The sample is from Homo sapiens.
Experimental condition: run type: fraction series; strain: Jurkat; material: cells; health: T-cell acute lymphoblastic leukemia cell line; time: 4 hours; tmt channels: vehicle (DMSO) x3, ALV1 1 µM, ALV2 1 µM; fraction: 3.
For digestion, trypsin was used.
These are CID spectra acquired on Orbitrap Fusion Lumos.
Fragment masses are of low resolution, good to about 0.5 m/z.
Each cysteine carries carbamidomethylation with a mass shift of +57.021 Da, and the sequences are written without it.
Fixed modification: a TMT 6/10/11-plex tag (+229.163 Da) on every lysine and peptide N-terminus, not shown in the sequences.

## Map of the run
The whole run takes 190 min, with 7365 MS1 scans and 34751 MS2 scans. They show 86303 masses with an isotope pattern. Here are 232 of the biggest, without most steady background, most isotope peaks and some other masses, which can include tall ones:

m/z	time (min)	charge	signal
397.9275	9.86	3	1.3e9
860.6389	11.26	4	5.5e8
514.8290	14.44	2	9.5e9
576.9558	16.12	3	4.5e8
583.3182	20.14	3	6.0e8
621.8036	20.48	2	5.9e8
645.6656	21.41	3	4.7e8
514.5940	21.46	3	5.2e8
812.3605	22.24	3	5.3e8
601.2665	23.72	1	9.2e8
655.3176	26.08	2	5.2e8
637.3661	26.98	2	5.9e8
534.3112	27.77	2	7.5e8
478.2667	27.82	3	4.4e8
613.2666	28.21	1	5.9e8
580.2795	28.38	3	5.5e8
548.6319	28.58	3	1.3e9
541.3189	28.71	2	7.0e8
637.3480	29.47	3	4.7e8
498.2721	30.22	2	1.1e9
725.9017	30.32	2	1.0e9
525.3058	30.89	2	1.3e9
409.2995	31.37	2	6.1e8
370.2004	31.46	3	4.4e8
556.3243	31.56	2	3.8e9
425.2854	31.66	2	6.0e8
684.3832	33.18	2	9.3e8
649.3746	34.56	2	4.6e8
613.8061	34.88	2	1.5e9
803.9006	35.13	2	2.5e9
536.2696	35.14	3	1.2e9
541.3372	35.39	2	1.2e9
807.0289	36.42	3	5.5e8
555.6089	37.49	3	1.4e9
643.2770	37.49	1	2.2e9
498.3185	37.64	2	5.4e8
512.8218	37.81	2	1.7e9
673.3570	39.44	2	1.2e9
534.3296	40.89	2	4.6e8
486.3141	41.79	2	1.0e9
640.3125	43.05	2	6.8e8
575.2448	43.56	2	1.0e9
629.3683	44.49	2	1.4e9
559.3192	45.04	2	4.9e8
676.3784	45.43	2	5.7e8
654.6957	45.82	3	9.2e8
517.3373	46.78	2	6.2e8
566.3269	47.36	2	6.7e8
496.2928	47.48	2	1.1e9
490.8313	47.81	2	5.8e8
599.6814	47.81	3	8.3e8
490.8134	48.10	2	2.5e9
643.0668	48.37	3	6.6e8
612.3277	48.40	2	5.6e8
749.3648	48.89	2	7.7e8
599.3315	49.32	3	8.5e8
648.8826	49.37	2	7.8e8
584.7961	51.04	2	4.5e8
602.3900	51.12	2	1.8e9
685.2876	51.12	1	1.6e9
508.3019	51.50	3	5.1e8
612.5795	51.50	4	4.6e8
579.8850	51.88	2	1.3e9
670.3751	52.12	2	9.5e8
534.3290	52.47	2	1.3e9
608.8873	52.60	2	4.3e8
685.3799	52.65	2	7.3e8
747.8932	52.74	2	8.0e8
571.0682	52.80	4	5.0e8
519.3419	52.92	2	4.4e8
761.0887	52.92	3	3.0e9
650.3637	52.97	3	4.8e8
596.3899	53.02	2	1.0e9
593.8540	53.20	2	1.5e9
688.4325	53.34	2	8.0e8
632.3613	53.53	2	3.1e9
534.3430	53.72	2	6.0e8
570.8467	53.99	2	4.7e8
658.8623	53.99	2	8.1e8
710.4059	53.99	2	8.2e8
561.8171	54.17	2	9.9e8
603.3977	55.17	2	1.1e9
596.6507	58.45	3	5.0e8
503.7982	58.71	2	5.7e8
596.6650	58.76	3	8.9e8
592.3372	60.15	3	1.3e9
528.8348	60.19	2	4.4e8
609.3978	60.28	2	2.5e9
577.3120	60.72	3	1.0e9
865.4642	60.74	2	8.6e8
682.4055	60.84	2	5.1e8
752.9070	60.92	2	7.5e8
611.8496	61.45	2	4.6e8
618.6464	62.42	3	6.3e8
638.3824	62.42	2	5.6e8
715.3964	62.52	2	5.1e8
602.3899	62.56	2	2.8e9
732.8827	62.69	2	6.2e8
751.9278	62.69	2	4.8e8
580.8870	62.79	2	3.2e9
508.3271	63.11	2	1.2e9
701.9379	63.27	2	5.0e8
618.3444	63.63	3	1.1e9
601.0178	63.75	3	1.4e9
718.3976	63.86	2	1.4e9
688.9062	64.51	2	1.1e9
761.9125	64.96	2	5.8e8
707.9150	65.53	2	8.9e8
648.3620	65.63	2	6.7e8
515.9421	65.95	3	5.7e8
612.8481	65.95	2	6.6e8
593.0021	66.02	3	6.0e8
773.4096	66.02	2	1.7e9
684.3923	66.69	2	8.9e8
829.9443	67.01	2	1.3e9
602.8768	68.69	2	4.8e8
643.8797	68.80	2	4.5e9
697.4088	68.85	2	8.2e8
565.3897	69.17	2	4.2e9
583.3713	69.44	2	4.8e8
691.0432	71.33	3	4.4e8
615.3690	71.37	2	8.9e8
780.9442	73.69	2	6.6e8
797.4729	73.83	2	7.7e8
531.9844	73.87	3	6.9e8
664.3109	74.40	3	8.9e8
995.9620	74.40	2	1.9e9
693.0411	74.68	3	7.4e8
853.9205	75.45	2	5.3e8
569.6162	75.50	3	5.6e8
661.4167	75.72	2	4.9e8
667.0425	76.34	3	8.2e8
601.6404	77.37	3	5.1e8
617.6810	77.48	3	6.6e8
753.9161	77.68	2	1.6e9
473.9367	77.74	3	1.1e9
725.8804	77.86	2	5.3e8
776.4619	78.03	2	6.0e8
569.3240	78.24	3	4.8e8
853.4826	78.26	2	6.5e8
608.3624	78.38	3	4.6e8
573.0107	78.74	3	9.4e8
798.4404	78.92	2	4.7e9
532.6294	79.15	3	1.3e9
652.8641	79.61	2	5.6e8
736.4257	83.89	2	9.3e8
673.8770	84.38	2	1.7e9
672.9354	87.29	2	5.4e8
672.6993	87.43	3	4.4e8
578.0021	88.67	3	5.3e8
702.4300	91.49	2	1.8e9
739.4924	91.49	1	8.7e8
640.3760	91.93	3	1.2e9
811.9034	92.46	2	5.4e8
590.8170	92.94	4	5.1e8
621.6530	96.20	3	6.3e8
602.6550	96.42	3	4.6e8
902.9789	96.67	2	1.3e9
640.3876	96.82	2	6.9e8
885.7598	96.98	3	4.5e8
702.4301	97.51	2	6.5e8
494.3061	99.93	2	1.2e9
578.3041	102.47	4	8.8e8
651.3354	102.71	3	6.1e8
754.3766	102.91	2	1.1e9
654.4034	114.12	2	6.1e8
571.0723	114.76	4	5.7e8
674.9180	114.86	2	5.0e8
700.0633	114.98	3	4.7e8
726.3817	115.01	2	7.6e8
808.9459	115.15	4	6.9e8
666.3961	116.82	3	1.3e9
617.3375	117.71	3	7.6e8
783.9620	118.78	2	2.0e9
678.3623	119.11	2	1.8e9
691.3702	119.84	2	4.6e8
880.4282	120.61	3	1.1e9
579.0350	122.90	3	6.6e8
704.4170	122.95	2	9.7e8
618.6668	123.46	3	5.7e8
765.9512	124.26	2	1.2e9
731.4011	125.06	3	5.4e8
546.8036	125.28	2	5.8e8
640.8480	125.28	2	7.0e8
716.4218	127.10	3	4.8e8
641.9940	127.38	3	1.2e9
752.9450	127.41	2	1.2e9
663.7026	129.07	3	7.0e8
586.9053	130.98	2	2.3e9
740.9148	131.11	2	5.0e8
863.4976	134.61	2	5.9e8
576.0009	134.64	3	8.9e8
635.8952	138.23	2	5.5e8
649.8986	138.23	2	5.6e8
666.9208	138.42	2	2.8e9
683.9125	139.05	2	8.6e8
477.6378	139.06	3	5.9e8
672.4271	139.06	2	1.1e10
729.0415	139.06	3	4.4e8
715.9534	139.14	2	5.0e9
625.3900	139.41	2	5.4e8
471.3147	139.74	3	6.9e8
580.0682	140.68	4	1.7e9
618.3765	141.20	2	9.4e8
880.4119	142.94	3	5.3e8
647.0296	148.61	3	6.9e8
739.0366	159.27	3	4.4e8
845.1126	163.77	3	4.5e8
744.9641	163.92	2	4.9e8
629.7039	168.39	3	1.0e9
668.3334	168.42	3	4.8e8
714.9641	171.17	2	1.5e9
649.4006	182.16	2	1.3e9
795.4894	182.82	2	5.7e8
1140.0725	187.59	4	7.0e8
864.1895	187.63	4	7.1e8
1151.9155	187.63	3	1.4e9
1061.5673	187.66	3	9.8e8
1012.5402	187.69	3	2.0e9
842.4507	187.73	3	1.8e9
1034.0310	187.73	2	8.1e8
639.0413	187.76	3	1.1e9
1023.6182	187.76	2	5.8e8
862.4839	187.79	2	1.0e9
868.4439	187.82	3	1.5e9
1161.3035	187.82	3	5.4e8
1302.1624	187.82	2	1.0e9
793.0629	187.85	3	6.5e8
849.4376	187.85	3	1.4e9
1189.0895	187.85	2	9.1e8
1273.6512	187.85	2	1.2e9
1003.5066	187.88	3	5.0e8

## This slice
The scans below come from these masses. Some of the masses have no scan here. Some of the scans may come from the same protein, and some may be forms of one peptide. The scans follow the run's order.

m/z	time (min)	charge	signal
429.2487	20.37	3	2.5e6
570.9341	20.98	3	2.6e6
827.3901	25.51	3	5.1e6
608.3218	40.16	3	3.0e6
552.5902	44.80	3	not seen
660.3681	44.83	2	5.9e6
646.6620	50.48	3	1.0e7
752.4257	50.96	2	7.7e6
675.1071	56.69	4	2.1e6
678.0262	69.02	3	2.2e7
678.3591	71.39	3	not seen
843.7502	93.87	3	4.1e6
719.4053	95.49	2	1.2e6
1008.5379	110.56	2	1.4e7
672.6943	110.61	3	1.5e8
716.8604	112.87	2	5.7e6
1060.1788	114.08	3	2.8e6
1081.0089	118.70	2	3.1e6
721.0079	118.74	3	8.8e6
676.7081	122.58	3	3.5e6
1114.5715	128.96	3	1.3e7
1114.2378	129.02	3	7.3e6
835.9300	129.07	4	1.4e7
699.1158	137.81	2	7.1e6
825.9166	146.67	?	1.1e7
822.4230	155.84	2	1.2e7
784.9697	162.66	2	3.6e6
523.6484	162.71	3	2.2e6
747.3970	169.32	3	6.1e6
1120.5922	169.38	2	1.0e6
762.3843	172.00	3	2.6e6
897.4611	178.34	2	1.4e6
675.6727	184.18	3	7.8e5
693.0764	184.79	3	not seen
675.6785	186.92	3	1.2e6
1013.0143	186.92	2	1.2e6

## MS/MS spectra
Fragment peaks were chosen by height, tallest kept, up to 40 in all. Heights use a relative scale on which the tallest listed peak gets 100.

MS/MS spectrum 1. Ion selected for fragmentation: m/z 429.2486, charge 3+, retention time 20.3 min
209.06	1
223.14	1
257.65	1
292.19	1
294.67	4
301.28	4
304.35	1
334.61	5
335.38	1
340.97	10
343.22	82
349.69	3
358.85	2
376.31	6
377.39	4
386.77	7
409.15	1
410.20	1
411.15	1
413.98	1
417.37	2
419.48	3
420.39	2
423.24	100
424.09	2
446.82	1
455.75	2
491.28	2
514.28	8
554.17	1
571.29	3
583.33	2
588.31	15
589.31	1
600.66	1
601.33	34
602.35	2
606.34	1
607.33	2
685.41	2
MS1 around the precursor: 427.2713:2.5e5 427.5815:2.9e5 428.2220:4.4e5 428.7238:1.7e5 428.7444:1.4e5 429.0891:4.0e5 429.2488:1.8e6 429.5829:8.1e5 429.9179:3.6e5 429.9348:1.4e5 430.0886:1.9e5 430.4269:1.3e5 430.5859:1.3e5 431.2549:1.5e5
Proposed peptide: FHSPPDK 99%
From: DNA repair protein XRCC1 (XRCC1, P18887)
Fragment ions: 294.67 y3^2 | 301.28 b3^2 | 340.97 b4-H2O^2 | 343.22 y4^2 | 349.69 b4^2 | 376.31 y1 | 386.77 y5^2 | 423.24 p-H2O^3 | 514.28 b2 | 571.29 y3-NH3 | 583.33 b3-H2O | 588.31 y3 | 589.31 y3 13C | 601.33 b3 | 602.35 b3 13C | 685.41 y4

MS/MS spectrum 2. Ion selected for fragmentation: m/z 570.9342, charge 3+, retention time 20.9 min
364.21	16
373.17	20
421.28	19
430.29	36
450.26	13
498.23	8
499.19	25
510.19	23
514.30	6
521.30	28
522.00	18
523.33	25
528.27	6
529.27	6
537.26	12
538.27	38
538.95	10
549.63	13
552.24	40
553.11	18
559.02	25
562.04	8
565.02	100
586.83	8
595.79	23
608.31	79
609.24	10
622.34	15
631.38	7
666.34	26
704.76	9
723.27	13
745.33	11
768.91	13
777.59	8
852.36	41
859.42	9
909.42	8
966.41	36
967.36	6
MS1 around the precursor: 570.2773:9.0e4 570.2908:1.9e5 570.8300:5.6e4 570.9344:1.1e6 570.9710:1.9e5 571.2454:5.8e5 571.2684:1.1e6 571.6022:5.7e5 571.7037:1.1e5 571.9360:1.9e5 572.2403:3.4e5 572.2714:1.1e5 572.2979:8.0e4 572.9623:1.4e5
Proposed peptide: CFEGEGGHSAFQR 99%
From: Zinc finger and BTB domain-containing protein 40 (ZBTB40, Q9NUA8)
Fragment ions: 364.21 y6-H2O^2 | 373.17 y6^2 | 430.29 y8^2 | 450.26 y3 | 514.30 y10-H2O^2 | 521.30 y4 | 523.33 y10^2 | 537.26 b2 | 552.24 b8^2 | 565.02 p-H2O^3 | 586.83 b9-H2O^2 | 595.79 b9^2 | 608.31 y5 | 609.24 y5 13C | 622.34 b10-H2O^2 | 631.38 b10^2 | 666.34 b3 | 704.76 b11^2 | 723.27 b4 | 745.33 y6 | 768.91 b12^2 | 852.36 b5 | 859.42 y8 | 909.42 b6 | 966.41 b7 | 967.36 b7 13C

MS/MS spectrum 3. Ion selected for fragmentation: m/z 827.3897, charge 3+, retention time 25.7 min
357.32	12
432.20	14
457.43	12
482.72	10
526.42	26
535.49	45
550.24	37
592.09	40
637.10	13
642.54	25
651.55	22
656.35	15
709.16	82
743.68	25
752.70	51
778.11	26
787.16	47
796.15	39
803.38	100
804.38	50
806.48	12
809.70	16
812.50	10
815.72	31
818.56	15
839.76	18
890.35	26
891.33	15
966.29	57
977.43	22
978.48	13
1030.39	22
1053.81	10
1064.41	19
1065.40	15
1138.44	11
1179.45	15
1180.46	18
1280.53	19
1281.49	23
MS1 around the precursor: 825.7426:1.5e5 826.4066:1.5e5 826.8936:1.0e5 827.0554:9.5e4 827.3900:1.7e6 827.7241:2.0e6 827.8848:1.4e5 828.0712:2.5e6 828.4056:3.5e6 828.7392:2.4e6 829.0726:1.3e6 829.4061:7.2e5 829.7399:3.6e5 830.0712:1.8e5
Proposed peptide: unidentified

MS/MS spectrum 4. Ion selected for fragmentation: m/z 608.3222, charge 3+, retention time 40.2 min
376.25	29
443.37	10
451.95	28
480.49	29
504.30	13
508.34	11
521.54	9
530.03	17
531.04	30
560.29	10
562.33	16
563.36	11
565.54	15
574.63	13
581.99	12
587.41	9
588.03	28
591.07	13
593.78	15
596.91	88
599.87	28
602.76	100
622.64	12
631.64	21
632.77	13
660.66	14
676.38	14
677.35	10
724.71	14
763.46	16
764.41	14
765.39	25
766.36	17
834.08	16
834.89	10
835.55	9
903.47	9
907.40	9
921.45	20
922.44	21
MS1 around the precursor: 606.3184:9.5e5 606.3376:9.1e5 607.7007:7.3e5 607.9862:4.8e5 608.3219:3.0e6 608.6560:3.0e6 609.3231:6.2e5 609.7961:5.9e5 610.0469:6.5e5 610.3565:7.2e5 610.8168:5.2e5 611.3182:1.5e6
Proposed peptide: ESFATHGTSNWK 99%
From: Zinc finger MYM-type protein 1 (ZMYM1, Q5SVZ6)
Fragment ions: 376.25 y1 | 451.95 b6^2 | 480.49 b7^2 | 530.03 y7^2 | 531.04 b8^2 | 562.33 y2 | 676.38 y3 | 763.46 y4 | 765.39 b5 | 921.45 y6

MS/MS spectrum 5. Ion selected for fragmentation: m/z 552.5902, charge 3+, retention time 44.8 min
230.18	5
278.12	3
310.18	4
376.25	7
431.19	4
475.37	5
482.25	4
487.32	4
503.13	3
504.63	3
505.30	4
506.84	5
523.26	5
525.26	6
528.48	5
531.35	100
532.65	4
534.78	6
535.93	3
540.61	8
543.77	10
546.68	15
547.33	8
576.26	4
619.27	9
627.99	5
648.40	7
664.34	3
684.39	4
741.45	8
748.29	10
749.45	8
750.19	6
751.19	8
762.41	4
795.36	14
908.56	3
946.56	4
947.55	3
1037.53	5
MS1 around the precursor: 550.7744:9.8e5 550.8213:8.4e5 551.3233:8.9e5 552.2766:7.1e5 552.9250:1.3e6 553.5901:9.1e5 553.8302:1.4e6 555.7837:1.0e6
Proposed peptide: MADTFLEHM(ox)CR 99%
From: Pyruvate kinase PKM (PKM, P14618)
Fragment ions: 310.18 y4^2 | 431.19 y6^2 | 482.25 y3 | 547.33 b3 | 619.27 y4 | 741.45 b10^2 | 748.29 y5 | 795.36 b5 | 908.56 b6 | 1037.53 b7

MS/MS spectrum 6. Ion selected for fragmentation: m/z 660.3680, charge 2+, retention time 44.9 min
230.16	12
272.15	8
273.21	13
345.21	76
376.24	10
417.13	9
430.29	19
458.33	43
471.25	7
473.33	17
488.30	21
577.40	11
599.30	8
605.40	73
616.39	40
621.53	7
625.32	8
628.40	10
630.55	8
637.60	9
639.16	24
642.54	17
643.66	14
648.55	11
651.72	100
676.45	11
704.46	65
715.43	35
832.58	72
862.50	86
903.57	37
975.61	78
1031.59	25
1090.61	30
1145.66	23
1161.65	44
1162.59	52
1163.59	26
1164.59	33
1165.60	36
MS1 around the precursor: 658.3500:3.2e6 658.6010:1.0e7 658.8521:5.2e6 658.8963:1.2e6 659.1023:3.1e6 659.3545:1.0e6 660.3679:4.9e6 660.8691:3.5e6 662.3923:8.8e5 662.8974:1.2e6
Proposed peptide: DIFVQAQNR 99%
From: Protein FAM234B (FAM234B, A2RU67)
Fragment ions: 272.15 y2-NH3 | 345.21 b1 | 417.13 y3 | 430.29 a2 | 458.33 b2 | 471.25 y4-NH3 | 488.30 y4 | 577.40 a3 | 599.30 y5-NH3 | 605.40 b3 | 616.39 y5 | 651.72 p-H2O^2 | 676.45 a4 | 704.46 b4 | 715.43 y6 | 832.58 b5 | 862.50 y7 | 903.57 b6 | 975.61 y8 | 1031.59 b7 | 1145.66 b8

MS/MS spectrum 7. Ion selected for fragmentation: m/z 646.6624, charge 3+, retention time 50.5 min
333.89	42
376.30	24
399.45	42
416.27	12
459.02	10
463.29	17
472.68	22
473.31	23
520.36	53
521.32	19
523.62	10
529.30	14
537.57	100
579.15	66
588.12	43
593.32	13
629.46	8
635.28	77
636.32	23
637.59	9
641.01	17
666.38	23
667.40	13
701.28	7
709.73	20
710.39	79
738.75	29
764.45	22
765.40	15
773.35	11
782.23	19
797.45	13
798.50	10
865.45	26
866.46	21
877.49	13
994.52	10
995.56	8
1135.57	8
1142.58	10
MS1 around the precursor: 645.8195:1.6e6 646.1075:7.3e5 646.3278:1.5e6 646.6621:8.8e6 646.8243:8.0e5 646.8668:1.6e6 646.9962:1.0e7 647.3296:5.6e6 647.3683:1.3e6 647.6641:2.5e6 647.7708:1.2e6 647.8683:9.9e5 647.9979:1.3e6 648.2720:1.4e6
Proposed peptide: AVEHMFETEDGSK 99%
From: Spindlin-1 (SPIN1, Q9Y657)
Fragment ions: 333.89 b4^2 | 376.30 y1 | 399.45 b5^2 | 463.29 y2 | 472.68 b6^2 | 520.36 y3 | 521.32 y3 13C | 529.30 b3 | 537.57 b7^2 | 588.12 b8^2 | 635.28 y4 | 636.32 y4 13C | 641.01 p-H2O^3 | 666.38 b4 | 667.40 b4 13C | 709.73 b10^2 | 738.75 b11^2 | 764.45 y5 | 782.23 b12^2 | 797.45 b5 | 865.45 y6 | 994.52 y7

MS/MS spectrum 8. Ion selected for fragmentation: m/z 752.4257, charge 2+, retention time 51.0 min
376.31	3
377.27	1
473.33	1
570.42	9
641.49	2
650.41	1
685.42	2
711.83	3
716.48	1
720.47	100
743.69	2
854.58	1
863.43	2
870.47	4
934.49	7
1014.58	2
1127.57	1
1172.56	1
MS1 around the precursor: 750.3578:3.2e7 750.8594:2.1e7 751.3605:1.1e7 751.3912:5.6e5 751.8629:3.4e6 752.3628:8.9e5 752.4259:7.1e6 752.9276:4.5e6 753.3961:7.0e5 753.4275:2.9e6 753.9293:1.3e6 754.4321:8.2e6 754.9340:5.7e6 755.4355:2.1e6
Proposed peptide: M(ox)LCVNAPPK 99%
From: Protein FAM98A (FAM98A, Q8NCA5)
Fragment ions: 376.31 y1 | 473.33 y2 | 570.42 y3 | 641.49 y4 | 743.69 p-H2O^2 | 863.43 b5 | 934.49 b6

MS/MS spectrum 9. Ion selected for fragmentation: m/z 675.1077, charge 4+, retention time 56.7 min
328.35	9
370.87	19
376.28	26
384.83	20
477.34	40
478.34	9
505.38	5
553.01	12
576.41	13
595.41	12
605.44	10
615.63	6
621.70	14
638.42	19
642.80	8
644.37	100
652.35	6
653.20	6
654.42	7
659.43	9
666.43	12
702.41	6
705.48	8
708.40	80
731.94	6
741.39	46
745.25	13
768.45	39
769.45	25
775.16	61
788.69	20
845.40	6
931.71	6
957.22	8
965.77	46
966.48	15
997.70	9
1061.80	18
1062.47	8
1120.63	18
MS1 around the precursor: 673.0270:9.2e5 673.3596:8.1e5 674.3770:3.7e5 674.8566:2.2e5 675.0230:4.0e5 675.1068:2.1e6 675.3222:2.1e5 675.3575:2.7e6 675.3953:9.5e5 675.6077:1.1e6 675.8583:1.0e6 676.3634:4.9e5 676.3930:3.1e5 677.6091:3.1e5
Proposed peptide: SHSGGIPGSLSGGISHNSMEVTK 99%
From: Rap1 GTPase-activating protein 2 (RAP1GAP2, Q684P5)
Fragment ions: 328.35 b5^2 | 376.28 y1 | 384.83 b6^2 | 477.34 y2 | 478.34 y2 13C | 505.38 b9^2 | 576.41 y3 | 605.44 b11^2 | 621.70 b18^3 | 644.37 y17^3 | 705.48 y4 | 708.40 b20^3 | 741.39 b21^3 | 745.25 y12^2 | 768.45 b6 | 769.45 b6 13C | 775.16 b22^3 | 788.69 y13^2 | 845.40 y14^2 | 931.71 b18^2 | 965.77 y17^2 | 1061.80 b20^2

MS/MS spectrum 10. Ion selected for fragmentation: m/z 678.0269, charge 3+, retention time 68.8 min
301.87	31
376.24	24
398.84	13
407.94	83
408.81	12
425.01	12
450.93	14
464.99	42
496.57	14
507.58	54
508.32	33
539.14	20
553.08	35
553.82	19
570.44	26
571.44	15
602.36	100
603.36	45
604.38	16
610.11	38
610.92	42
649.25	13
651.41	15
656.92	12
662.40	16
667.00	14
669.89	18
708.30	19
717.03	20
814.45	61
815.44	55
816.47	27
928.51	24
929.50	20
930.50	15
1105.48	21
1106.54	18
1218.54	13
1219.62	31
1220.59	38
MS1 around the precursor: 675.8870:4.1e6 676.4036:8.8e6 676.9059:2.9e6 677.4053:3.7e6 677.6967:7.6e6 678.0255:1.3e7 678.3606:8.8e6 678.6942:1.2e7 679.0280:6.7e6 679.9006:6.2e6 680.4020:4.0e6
Proposed peptide: QLVNM(ox)CINPDPEK 99%
From: Serine/threonine-protein kinase Nek7 (NEK7, Q8TDX7)
Fragment ions: 301.87 y3^2 | 376.24 y1 | 407.94 y5^2 | 464.99 y6^2 | 496.57 b6^2 | 553.08 b7^2 | 570.44 b3 | 602.36 y3 | 603.36 y3 13C | 610.11 b8^2 | 649.25 b9-H2O^2 | 814.45 y5 | 928.51 y6 | 1218.54 b8

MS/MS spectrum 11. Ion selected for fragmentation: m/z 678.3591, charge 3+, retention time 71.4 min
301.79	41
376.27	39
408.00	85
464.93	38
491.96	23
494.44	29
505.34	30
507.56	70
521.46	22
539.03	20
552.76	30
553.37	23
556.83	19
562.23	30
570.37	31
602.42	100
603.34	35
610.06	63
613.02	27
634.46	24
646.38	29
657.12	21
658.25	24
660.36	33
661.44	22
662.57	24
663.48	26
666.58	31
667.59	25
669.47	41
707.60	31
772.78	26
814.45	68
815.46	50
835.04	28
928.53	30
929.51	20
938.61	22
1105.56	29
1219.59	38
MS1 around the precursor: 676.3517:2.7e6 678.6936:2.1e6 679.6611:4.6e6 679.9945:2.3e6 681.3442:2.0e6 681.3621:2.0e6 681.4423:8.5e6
Proposed peptide: QLVNM(ox)CINPDPEK via the M+1 peak 95%
From: Serine/threonine-protein kinase Nek7 (NEK7, Q8TDX7)
Fragment ions: 301.79 y3^2 | 376.27 y1 | 408.00 y5^2 | 464.93 y6^2 | 505.34 y2 | 521.46 y7^2 | 552.76 b7^2 | 570.37 b3 | 602.42 y3 | 603.34 y3 13C | 610.06 b8^2 | 658.25 b9^2 | 814.45 y5 | 928.53 y6 | 929.51 y6 13C

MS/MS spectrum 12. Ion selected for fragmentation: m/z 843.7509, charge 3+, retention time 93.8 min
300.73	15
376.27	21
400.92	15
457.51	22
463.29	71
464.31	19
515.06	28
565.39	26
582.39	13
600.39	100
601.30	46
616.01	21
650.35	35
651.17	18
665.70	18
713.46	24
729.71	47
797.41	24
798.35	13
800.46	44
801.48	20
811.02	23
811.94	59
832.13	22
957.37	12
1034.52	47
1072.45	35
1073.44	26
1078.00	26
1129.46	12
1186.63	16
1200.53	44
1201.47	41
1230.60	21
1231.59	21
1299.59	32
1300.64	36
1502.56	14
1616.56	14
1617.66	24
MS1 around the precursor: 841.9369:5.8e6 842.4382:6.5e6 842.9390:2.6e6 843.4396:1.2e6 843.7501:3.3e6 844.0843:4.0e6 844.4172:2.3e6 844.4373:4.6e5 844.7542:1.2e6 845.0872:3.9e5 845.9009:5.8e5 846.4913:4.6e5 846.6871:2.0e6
Proposed peptide: EYQFCDGAVSDDLSIHSK 99%
From: Zinc finger MYM-type protein 1 (ZMYM1, Q5SVZ6)
Fragment ions: 300.73 y3^2 | 376.27 y1 | 400.92 y5^2 | 457.51 y6^2 | 463.29 y2 | 464.31 y2 13C | 515.06 y7^2 | 565.39 b7^2 | 582.39 y3-H2O | 600.39 y3 | 601.30 y3 13C | 616.01 y9^2 | 650.35 b3 or b9^2 | 665.70 y10^2 | 713.46 y4 | 729.71 y12^2 | 797.41 b4 | 798.35 b4 13C | 800.46 y5 | 801.48 y5 13C | 957.37 b5 | 1072.45 b6 | 1073.44 b6 13C | 1129.46 b7 | 1200.53 b8 | 1201.47 b8 13C | 1230.60 y9 | 1299.59 b9 | 1616.56 b12

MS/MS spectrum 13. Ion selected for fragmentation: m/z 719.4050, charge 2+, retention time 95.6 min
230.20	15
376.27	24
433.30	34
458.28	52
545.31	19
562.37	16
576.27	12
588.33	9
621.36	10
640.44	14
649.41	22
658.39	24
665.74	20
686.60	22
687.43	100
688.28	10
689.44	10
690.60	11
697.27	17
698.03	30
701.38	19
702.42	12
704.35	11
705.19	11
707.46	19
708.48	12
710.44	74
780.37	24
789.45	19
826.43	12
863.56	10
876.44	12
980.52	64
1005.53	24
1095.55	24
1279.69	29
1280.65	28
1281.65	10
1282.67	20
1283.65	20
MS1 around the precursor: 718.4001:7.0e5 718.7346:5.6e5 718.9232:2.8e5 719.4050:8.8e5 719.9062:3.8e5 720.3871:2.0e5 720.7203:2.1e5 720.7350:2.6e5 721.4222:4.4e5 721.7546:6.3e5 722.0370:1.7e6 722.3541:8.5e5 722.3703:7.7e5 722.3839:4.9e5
Proposed peptide: LDSLMSEGK 99%
From: Dedicator of cytokinesis protein 4 (DOCK4, Q8N1I0)
Fragment ions: 376.27 y1 | 433.30 y2 | 458.28 b2 | 545.31 b3 | 562.37 y3 | 640.44 b4-H2O | 649.41 y4 | 658.39 b4 | 710.44 p-H2O^2 | 780.37 y5 | 789.45 b5 | 876.44 b6 | 980.52 y7 | 1005.53 b7 | 1095.55 y8

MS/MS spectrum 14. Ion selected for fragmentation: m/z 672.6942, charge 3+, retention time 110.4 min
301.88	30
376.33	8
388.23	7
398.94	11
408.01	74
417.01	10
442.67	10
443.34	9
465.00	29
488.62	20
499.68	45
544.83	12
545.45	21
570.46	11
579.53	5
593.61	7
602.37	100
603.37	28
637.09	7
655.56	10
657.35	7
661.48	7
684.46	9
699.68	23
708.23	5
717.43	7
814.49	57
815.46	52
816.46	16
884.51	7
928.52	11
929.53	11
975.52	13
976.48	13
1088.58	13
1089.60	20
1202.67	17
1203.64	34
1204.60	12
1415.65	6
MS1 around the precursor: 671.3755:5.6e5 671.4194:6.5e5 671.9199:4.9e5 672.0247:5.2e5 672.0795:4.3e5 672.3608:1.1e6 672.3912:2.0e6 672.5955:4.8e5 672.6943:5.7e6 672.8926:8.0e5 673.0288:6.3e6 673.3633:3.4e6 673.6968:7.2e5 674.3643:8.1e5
Against scan 10, this peptide measures about 16.00 Da lighter. Shared peaks include that scan's b3, y1, y3, y3^2, y5, y5^2, y6 and y6^2. Moved by the same mass, divided by the ion's charge: scan 10's b6^2 to 488.62, b7^2 to 544.83, b8 to 1202.67.
Proposed peptide: QLVNMCINPDPEK 99%
From: Serine/threonine-protein kinase Nek7 (NEK7, Q8TDX7)
Fragment ions: 301.88 y3^2 | 376.33 y1 | 408.01 y5^2 | 443.34 a2 | 465.00 y6^2 | 488.62 b6^2 | 544.83 b7^2 | 570.46 b3 | 602.37 y3 | 603.37 y3 13C | 684.46 b4 | 708.23 b10^2 | 717.43 y4 | 814.49 y5 | 928.52 y6 | 975.52 b6 | 1088.58 b7 | 1202.67 b8

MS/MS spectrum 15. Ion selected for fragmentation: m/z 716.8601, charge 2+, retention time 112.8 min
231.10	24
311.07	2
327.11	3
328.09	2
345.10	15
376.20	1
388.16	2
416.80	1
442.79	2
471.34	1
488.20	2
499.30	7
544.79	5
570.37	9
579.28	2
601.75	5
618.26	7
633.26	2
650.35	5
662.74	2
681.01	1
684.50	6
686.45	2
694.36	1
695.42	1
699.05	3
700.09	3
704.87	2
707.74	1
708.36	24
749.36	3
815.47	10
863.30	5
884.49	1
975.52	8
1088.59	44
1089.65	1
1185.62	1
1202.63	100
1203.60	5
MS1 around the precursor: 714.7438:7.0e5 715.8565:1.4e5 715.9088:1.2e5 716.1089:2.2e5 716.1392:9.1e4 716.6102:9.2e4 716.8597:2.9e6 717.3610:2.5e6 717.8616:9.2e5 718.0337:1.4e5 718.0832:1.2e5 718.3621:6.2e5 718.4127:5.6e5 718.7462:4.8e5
Against scan 14, the neutral mass is about 583.36 Da lighter. Recurring here: scan 14's b3, b4, b6, b7 and b8. Moved by the same mass: that scan's y5 to 231.10 (y2 here), y6 to 345.10 (y3 here).
Proposed peptide: QLVNMCINPD 99%
From: Serine/threonine-protein kinase Nek7 (NEK7, Q8TDX7)
Fragment ions: 231.10 y2 | 327.11 y3-H2O | 345.10 y3 | 471.34 b2 | 570.37 b3 | 618.26 y5 | 684.50 b4 | 749.36 y6 | 815.47 b5 | 863.30 y7 | 975.52 b6 | 1088.59 b7 | 1089.65 b7 13C | 1185.62 b8-NH3 | 1202.63 b8 | 1203.60 b8 13C

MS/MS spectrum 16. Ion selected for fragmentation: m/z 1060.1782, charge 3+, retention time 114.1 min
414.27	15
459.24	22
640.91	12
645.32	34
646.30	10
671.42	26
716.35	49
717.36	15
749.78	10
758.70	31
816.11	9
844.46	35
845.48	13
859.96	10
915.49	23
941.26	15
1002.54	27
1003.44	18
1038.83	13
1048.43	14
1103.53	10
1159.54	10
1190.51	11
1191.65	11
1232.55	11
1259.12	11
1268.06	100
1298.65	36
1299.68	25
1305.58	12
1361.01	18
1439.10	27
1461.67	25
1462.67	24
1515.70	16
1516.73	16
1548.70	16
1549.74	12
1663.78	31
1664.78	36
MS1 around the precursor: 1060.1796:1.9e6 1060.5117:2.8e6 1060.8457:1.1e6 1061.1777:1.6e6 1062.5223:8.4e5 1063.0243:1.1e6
Proposed peptide: IAPCPSQDSLYSDPLDSTSAQAGEGVQR 99%
From: Docking protein 1 (DOK1, Q99704)
Fragment ions: 414.27 b2 | 459.24 y4 | 645.32 y6 | 646.30 y6 13C | 671.42 b4 | 716.35 y7 | 717.36 y7 13C | 758.70 y15^2 | 816.11 y16^2 | 844.46 y8 | 845.48 y8 13C | 915.49 y9 | 941.26 y18^2 | 1002.54 y10 | 1003.44 y10 13C | 1038.83 b17^2 | 1103.53 y11 | 1159.54 b20-H2O^2 or b20-NH3^2 | 1190.51 y12 | 1232.55 b21^2 | 1268.06 b22^2 | 1298.65 b10 | 1299.68 b10 13C | 1305.58 y13 | 1361.01 b24^2 | 1439.10 b26^2 | 1461.67 b11 | 1462.67 b11 13C | 1515.70 y15 | 1516.73 y15 13C | 1548.70 b12 | 1549.74 b12 13C | 1663.78 b13 | 1664.78 b13 13C

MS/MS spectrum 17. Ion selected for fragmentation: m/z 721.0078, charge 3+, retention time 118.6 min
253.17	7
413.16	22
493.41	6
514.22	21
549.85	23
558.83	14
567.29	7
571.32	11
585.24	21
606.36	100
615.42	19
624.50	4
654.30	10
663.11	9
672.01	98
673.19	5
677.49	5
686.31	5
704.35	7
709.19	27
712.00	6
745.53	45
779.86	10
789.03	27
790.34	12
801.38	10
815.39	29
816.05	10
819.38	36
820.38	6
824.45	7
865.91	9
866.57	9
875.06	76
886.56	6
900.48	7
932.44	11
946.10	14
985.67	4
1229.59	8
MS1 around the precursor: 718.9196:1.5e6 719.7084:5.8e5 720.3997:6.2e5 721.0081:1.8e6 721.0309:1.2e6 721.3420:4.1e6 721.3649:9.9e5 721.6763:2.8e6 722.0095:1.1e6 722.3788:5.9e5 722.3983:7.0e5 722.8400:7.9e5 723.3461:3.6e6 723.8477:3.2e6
Proposed peptide: DSEDNPQTLLFSATCPH 99%
From: Nucleolar RNA helicase 2 (DDX21, Q9NR30)
Fragment ions: 253.17 y2 | 413.16 y3 | 514.22 y4 | 549.85 b8-H2O^2 | 558.83 b8^2 | 567.29 y5-H2O | 585.24 y5 | 606.36 b9-H2O^2 | 615.42 b9^2 | 654.30 y6-H2O | 663.11 b10-H2O^2 | 672.01 b10^2 | 677.49 y12-H2O^2 | 686.31 y12^2 | 745.53 b11^2 | 779.86 b12-H2O^2 | 789.03 b12^2 | 790.34 b5 | 815.39 b13-H2O^2 | 819.38 y7 | 820.38 y7 13C | 824.45 b13^2 | 875.06 b14^2 | 932.44 y8 | 946.10 b15-H2O^2 | 1229.59 b9

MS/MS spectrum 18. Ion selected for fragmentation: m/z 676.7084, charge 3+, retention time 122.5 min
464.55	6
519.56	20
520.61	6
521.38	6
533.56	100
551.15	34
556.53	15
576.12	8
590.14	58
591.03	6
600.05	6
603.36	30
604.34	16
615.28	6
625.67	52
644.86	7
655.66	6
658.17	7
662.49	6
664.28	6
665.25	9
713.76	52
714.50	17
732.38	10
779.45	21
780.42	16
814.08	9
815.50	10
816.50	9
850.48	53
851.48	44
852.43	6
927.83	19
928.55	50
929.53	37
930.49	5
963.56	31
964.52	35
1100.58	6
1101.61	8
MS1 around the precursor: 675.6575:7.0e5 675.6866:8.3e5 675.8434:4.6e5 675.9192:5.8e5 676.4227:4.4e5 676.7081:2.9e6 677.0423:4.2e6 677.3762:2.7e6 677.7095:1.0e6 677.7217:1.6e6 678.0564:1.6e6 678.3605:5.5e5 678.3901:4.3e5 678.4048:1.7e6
Proposed peptide: LQNETLHLAVNYIDR 99%
From: Cyclin-A2 (CCNA2, P20248)
Fragment ions: 533.56 b7^2 | 551.15 y9^2 | 590.14 b8^2 | 625.67 b9^2 | 658.17 y11^2 | 714.50 b4 | 732.38 b11^2 | 779.45 y6 | 815.50 b5 | 850.48 y7 | 927.83 b14^2 | 928.55 b6 | 929.53 b6 13C | 963.56 y8 | 1100.58 y9

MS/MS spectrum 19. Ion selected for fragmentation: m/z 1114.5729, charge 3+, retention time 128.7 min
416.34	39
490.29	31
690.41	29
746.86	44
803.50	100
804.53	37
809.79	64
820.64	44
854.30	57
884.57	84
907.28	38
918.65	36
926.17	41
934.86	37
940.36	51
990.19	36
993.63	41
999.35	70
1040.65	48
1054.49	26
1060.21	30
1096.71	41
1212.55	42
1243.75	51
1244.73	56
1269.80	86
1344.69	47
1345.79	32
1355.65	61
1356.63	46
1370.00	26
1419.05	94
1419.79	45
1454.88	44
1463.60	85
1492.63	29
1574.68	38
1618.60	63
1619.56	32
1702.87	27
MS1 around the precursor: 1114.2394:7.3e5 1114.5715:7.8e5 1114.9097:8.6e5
Proposed peptide: GEPPEDSLSVDHFQTQTEPVDLSINK via the M+1 peak 95%
From: Krueppel-like factor 12 (KLF12, Q9Y4X4)
Fragment ions: 416.34 b2 | 490.29 y2 | 690.41 y4 | 746.86 b12^2 | 803.50 y5 | 804.53 y5 13C | 820.64 b13^2 | 854.30 b6 | 884.57 b14^2 | 918.65 y6 | 934.86 b15^2 | 993.63 y15^2 | 999.35 b16^2 | 1054.49 b8 | 1212.55 b20^2 | 1243.75 y9 | 1269.80 b21^2 | 1344.69 y10 | 1345.79 y10 13C | 1355.65 b11 | 1356.63 b11 13C | 1370.00 b23^2 | 1463.60 y24^2 | 1492.63 b12

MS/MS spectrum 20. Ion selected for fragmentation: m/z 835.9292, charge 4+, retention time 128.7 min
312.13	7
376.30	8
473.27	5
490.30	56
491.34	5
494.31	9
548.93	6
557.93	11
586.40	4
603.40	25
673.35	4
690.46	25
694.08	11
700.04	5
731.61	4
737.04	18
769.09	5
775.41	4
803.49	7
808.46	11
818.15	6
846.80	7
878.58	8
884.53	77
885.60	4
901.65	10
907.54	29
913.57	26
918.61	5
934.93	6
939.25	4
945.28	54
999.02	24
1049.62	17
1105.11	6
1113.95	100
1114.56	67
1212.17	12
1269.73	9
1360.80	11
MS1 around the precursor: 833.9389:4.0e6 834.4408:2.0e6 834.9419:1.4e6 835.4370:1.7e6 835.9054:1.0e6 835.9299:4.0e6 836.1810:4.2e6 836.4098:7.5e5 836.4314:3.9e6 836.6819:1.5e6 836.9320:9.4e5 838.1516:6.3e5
Proposed peptide: GEPPEDSLSVDHFQTQTEPVDLSINK 90%
From: Krueppel-like factor 12 (KLF12, Q9Y4X4)
Fragment ions: 376.30 y1 | 473.27 y2-NH3 | 490.30 y2 | 491.34 y2 13C | 557.93 y8^2 | 586.40 y3-NH3 | 603.40 y3 | 690.46 y4 | 737.04 y11^2 | 803.49 y5 | 884.53 b14^2 | 918.61 y6 | 934.93 b15^2 | 999.02 b16^2 | 1049.62 b17^2 | 1105.11 b18-H2O^2 | 1113.95 b18^2 | 1114.56 y8 | 1212.17 b20^2 | 1269.73 b21^2 | 1360.80 b23-H2O^2

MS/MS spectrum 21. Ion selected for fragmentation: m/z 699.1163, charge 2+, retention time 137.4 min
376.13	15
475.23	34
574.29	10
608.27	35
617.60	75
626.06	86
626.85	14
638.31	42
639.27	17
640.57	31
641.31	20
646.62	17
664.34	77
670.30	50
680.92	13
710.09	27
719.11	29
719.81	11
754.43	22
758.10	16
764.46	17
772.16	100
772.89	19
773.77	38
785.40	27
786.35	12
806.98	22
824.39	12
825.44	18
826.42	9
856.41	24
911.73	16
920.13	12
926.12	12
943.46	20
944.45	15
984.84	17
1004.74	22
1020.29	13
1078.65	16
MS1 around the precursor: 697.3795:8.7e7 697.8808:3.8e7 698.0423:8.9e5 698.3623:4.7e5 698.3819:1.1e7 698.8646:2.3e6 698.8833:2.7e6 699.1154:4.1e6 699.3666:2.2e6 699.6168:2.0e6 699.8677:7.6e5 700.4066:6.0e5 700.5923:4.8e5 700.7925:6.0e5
Proposed peptide: no reliable match

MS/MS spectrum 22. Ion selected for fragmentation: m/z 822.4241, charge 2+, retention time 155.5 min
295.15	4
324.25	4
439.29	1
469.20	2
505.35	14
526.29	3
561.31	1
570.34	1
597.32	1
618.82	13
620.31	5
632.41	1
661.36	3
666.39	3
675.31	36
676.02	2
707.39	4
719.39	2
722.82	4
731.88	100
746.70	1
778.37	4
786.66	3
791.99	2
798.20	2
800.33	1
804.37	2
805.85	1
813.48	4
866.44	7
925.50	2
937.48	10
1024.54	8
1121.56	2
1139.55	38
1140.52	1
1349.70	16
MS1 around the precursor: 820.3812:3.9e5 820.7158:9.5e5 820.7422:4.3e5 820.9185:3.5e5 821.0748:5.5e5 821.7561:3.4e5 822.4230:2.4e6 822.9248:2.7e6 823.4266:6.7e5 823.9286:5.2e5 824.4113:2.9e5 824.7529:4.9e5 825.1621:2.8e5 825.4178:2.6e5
Proposed peptide: TATESFASDPILY 99%
From: Pyruvate kinase PKM (PKM, P14618)
Fragment ions: 295.15 y2 | 505.35 y4 | 620.31 y5 | 707.39 y6 | 719.39 b5 | 778.37 y7 | 813.48 p-H2O^2 | 866.44 b6 | 937.48 b7 | 1024.54 b8 | 1121.56 b9-H2O | 1139.55 b9 | 1140.52 b9 13C | 1349.70 b11

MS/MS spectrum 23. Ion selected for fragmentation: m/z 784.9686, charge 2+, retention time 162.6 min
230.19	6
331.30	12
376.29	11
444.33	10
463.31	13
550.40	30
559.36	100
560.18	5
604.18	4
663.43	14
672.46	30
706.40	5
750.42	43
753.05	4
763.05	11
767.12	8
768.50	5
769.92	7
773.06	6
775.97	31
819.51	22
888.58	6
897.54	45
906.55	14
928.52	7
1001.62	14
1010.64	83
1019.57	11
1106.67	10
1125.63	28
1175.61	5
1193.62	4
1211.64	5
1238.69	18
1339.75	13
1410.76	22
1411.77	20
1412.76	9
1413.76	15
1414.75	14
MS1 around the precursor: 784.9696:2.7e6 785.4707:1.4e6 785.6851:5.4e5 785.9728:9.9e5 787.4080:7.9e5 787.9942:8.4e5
Proposed peptide: TIDIFSLSSK 99%
From: Zinc finger MYM-type protein 1 (ZMYM1, Q5SVZ6)
Fragment ions: 331.30 b1 | 376.29 y1 | 444.33 b2 | 463.31 y2 | 550.40 y3 | 559.36 b3 | 560.18 b3 13C | 663.43 y4 | 672.46 b4 | 750.42 y5 | 775.97 p-H2O^2 | 819.51 b5 | 888.58 b6-H2O | 897.54 y6 | 906.55 b6 | 1001.62 b7-H2O | 1010.64 y7 | 1019.57 b7 | 1106.67 b8 | 1125.63 y8 | 1175.61 b9-H2O | 1193.62 b9 | 1238.69 y9

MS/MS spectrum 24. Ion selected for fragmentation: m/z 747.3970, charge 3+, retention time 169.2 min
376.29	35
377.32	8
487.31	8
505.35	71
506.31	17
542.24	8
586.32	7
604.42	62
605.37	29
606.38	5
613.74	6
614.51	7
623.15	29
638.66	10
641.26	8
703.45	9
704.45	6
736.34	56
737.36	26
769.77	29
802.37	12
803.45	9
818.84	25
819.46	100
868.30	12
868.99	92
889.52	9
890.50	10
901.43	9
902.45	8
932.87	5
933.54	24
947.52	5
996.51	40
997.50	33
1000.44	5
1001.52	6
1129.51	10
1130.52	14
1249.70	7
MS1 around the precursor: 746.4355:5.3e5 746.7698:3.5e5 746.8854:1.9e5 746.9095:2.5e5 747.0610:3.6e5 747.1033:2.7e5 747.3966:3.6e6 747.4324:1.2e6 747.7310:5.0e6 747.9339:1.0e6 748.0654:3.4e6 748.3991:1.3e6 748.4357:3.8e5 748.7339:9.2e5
Proposed peptide: DDYIPYPSIDEVVEK 99%
From: Rap1 GTPase-activating protein 2 (RAP1GAP2, Q684P5)
Fragment ions: 376.29 y1 | 377.32 y1 13C | 487.31 y2-H2O | 505.35 y2 | 506.31 y2 13C | 586.32 y3-H2O | 604.42 y3 | 605.37 y3 13C | 623.15 y9^2 or b3 | 703.45 y4 | 736.34 b4 | 737.36 b4 13C | 769.77 b11^2 | 818.84 b12^2 | 868.30 b13^2 | 932.87 b14^2 | 947.52 y6 | 996.51 b6 | 997.50 b6 13C

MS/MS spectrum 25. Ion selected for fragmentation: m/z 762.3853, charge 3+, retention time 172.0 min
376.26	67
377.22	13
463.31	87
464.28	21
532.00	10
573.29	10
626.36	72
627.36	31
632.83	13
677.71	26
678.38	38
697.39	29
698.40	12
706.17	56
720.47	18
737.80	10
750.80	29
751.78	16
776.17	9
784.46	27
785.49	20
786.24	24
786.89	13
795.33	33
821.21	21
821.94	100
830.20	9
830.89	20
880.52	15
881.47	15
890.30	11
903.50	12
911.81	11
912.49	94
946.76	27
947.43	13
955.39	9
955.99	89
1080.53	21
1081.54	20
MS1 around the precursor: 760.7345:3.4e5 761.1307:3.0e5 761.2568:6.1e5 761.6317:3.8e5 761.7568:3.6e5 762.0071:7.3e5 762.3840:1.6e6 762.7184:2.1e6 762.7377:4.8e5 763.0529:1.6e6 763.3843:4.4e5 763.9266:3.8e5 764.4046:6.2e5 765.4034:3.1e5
Proposed peptide: TELFCSINCFSAYSK 99%
From: Zinc finger MYM-type protein 1 (ZMYM1, Q5SVZ6)
Fragment ions: 376.26 y1 | 377.22 y1 13C | 463.31 y2 | 464.28 y2 13C | 532.00 b7-H2O^2 | 573.29 b3 | 626.36 y3 | 627.36 y3 13C | 677.71 b9^2 | 697.39 y4 | 698.40 y4 13C | 720.47 b4 | 784.46 y5 | 795.33 b11^2 | 830.89 b12^2 | 880.52 b5 | 911.81 b13^2 | 955.39 b14^2 | 1080.53 b7

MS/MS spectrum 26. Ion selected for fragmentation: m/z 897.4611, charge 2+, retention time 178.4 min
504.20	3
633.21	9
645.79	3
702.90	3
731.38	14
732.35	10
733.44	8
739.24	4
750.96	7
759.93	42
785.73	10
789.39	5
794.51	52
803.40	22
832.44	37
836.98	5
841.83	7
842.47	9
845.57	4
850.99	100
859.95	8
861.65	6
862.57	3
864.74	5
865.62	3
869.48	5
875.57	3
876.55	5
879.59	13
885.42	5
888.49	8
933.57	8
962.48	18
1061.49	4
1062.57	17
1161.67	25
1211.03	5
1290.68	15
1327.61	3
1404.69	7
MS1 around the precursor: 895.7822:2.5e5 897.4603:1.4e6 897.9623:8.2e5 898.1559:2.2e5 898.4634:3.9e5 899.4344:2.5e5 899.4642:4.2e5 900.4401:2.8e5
Proposed peptide: GADFLVTEVENGGSLG 90%
From: Pyruvate kinase PKM (PKM, P14618)
Fragment ions: 504.20 y6 | 633.21 y7 | 732.35 y8 | 733.44 b5 | 832.44 b6 | 888.49 p-H2O^2 | 933.57 b7 | 962.48 y10 | 1061.49 y11 | 1062.57 b8 | 1161.67 b9 | 1290.68 b10 | 1404.69 b11

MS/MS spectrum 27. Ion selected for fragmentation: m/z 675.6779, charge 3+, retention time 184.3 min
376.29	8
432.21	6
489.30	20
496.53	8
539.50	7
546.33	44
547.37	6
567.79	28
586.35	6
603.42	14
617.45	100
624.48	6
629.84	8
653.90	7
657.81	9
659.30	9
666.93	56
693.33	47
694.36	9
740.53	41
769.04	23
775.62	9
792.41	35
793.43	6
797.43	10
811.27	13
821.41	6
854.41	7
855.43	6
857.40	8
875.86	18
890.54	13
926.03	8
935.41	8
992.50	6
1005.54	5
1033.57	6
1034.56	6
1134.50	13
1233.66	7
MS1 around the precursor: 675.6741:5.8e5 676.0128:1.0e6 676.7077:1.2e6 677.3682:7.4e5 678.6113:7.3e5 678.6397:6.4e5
Proposed peptide: PWQSEYGGVVFGGWAR 99%
From: RNA helicase aquarius (AQR, O60306)
Fragment ions: 432.21 y3 | 489.30 y4 | 546.33 y5 | 547.37 y5 13C | 567.79 b8^2 | 617.45 b9^2 | 657.81 b10-H2O^2 | 666.93 b10^2 | 693.33 y6 | 694.36 y6 13C | 740.53 b11^2 | 769.04 b12^2 | 792.41 y7 | 793.43 y7 13C | 797.43 b13^2 | 857.40 b5 | 890.54 b14^2 | 926.03 b15^2 | 992.50 a6 | 1005.54 y10 | 1134.50 b8 | 1233.66 b9

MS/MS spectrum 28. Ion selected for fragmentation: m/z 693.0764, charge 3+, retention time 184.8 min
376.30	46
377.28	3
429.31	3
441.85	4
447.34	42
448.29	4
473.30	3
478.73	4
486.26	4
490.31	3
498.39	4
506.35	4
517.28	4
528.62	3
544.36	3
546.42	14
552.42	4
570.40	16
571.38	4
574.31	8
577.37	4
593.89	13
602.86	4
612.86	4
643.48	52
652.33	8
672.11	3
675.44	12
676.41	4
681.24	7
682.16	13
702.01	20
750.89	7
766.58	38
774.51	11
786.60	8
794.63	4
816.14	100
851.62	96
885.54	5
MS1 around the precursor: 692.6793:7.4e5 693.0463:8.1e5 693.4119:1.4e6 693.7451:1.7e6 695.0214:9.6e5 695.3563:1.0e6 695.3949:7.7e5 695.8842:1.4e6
Proposed peptide: M(ox)AQPIVAFTVVEVAK 99%
From: RNA helicase aquarius (AQR, O60306)
Fragment ions: 376.30 y1 | 429.31 y2-H2O | 447.34 y2 | 546.42 y3 | 593.89 b9-H2O^2 | 602.86 b9^2 | 643.48 b10-H2O^2 | 675.44 y4 | 676.41 y4 13C | 702.01 b11^2 | 766.58 b12^2 | 774.51 y5 | 786.60 b5 | 816.14 b13^2 | 885.54 b6

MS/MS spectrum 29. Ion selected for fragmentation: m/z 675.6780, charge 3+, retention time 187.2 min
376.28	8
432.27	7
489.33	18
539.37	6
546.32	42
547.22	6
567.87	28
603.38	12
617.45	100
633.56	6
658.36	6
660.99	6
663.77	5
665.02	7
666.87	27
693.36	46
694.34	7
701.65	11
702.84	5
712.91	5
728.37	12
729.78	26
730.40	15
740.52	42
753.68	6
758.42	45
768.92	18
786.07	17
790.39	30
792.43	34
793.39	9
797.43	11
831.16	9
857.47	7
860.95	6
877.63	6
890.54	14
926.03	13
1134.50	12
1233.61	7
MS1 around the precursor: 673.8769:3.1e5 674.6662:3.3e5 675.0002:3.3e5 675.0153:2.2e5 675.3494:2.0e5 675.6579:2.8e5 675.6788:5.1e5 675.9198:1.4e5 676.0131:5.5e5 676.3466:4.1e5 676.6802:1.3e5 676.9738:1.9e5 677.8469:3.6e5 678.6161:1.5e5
The same precursor as scan 27, but 3 min later. Shared peaks include scan 27's b13^2, b14^2, b15^2, y3, y4, y5, y6 and y7.
Proposed peptide: PWQSEYGGVVFGGWAR 99%
From: RNA helicase aquarius (AQR, O60306)
Fragment ions: 432.27 y3 | 489.33 y4 | 539.37 b7^2 | 546.32 y5 | 547.22 y5 13C | 567.87 b8^2 | 617.45 b9^2 | 666.87 b10^2 | 693.36 y6 | 694.34 y6 13C | 728.37 b4 | 740.52 b11^2 | 768.92 b12^2 | 792.43 y7 | 793.39 y7 13C | 797.43 b13^2 | 857.47 b5 | 890.54 b14^2 | 926.03 b15^2 | 1134.50 b8 | 1233.61 b9

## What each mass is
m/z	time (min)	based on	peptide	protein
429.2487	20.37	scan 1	FHSPPDK	XRCC1
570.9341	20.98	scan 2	CFEGEGGHSAFQR	ZBTB40
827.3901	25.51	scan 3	unknown	-
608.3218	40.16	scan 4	ESFATHGTSNWK	ZMYM1
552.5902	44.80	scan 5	MADTFLEHM(ox)CR	PKM
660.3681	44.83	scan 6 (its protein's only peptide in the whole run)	DIFVQAQNR	FAM234B (rests on one peptide)
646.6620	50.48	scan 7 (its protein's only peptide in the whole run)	AVEHMFETEDGSK	SPIN1 (rests on one peptide)
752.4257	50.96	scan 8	M(ox)LCVNAPPK	FAM98A
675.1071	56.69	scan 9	SHSGGIPGSLSGGISHNSMEVTK	RAP1GAP2
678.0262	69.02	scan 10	QLVNM(ox)CINPDPEK	NEK7
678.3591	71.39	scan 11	QLVNM(ox)CINPDPEK via the M+1 peak	NEK7
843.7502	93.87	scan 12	EYQFCDGAVSDDLSIHSK	ZMYM1
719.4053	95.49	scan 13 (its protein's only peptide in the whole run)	LDSLMSEGK	DOCK4 (rests on one peptide)
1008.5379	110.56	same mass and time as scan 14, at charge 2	QLVNMCINPDPEK	NEK7
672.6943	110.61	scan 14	QLVNMCINPDPEK	NEK7
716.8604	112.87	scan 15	QLVNMCINPD	NEK7
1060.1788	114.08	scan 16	IAPCPSQDSLYSDPLDSTSAQAGEGVQR	DOK1
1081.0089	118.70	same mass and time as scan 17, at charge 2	DSEDNPQTLLFSATCPH	DDX21
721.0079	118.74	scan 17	DSEDNPQTLLFSATCPH	DDX21
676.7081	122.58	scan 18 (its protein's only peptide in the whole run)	LQNETLHLAVNYIDR	CCNA2 (rests on one peptide)
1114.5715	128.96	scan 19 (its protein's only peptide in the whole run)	GEPPEDSLSVDHFQTQTEPVDLSINK via the M+1 peak	KLF12 (rests on one peptide)
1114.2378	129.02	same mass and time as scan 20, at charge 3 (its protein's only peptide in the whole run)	GEPPEDSLSVDHFQTQTEPVDLSINK	KLF12 (rests on one peptide)
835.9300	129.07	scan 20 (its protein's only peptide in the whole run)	GEPPEDSLSVDHFQTQTEPVDLSINK	KLF12 (rests on one peptide)
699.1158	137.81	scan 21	unknown	-
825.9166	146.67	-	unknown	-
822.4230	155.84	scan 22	TATESFASDPILY	PKM
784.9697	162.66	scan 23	TIDIFSLSSK	ZMYM1
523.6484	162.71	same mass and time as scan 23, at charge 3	TIDIFSLSSK	ZMYM1
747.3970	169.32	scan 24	DDYIPYPSIDEVVEK	RAP1GAP2
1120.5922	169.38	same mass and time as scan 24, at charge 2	DDYIPYPSIDEVVEK	RAP1GAP2
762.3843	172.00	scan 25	TELFCSINCFSAYSK	ZMYM1
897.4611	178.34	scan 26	GADFLVTEVENGGSLG	PKM
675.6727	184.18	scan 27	PWQSEYGGVVFGGWAR	AQR
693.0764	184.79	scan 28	M(ox)AQPIVAFTVVEVAK	AQR
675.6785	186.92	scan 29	PWQSEYGGVVFGGWAR	AQR
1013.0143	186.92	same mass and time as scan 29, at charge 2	PWQSEYGGVVFGGWAR	AQR

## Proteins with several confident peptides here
- Scans 4, 12, 23 and 25: 4 peptides of Zinc finger MYM-type protein 1 (ZMYM1, Q5SVZ6). These scans cover residues 299-313, 493-504, 528-545 and 883-892 of its 1142 residues.
- Scans 5, 22 and 26: 3 peptides of Pyruvate kinase PKM (PKM, P14618). These scans cover residues 22-32, 93-105 and 189-204 of its 531 residues.
- Scans 9 and 24: 2 peptides of Rap1 GTPase-activating protein 2 (RAP1GAP2, Q684P5). These scans cover residues 83-97 and 518-540 of its 730 residues.
- Scans 10, 11, 14 and 15: 2 peptides of Serine/threonine-protein kinase Nek7 (NEK7, Q8TDX7). These scans cover residues 269-281 of its 302 residues.
- Scans 27, 28 and 29: 2 peptides of RNA helicase aquarius (AQR, O60306). These scans cover residues 494-524 of its 1485 residues.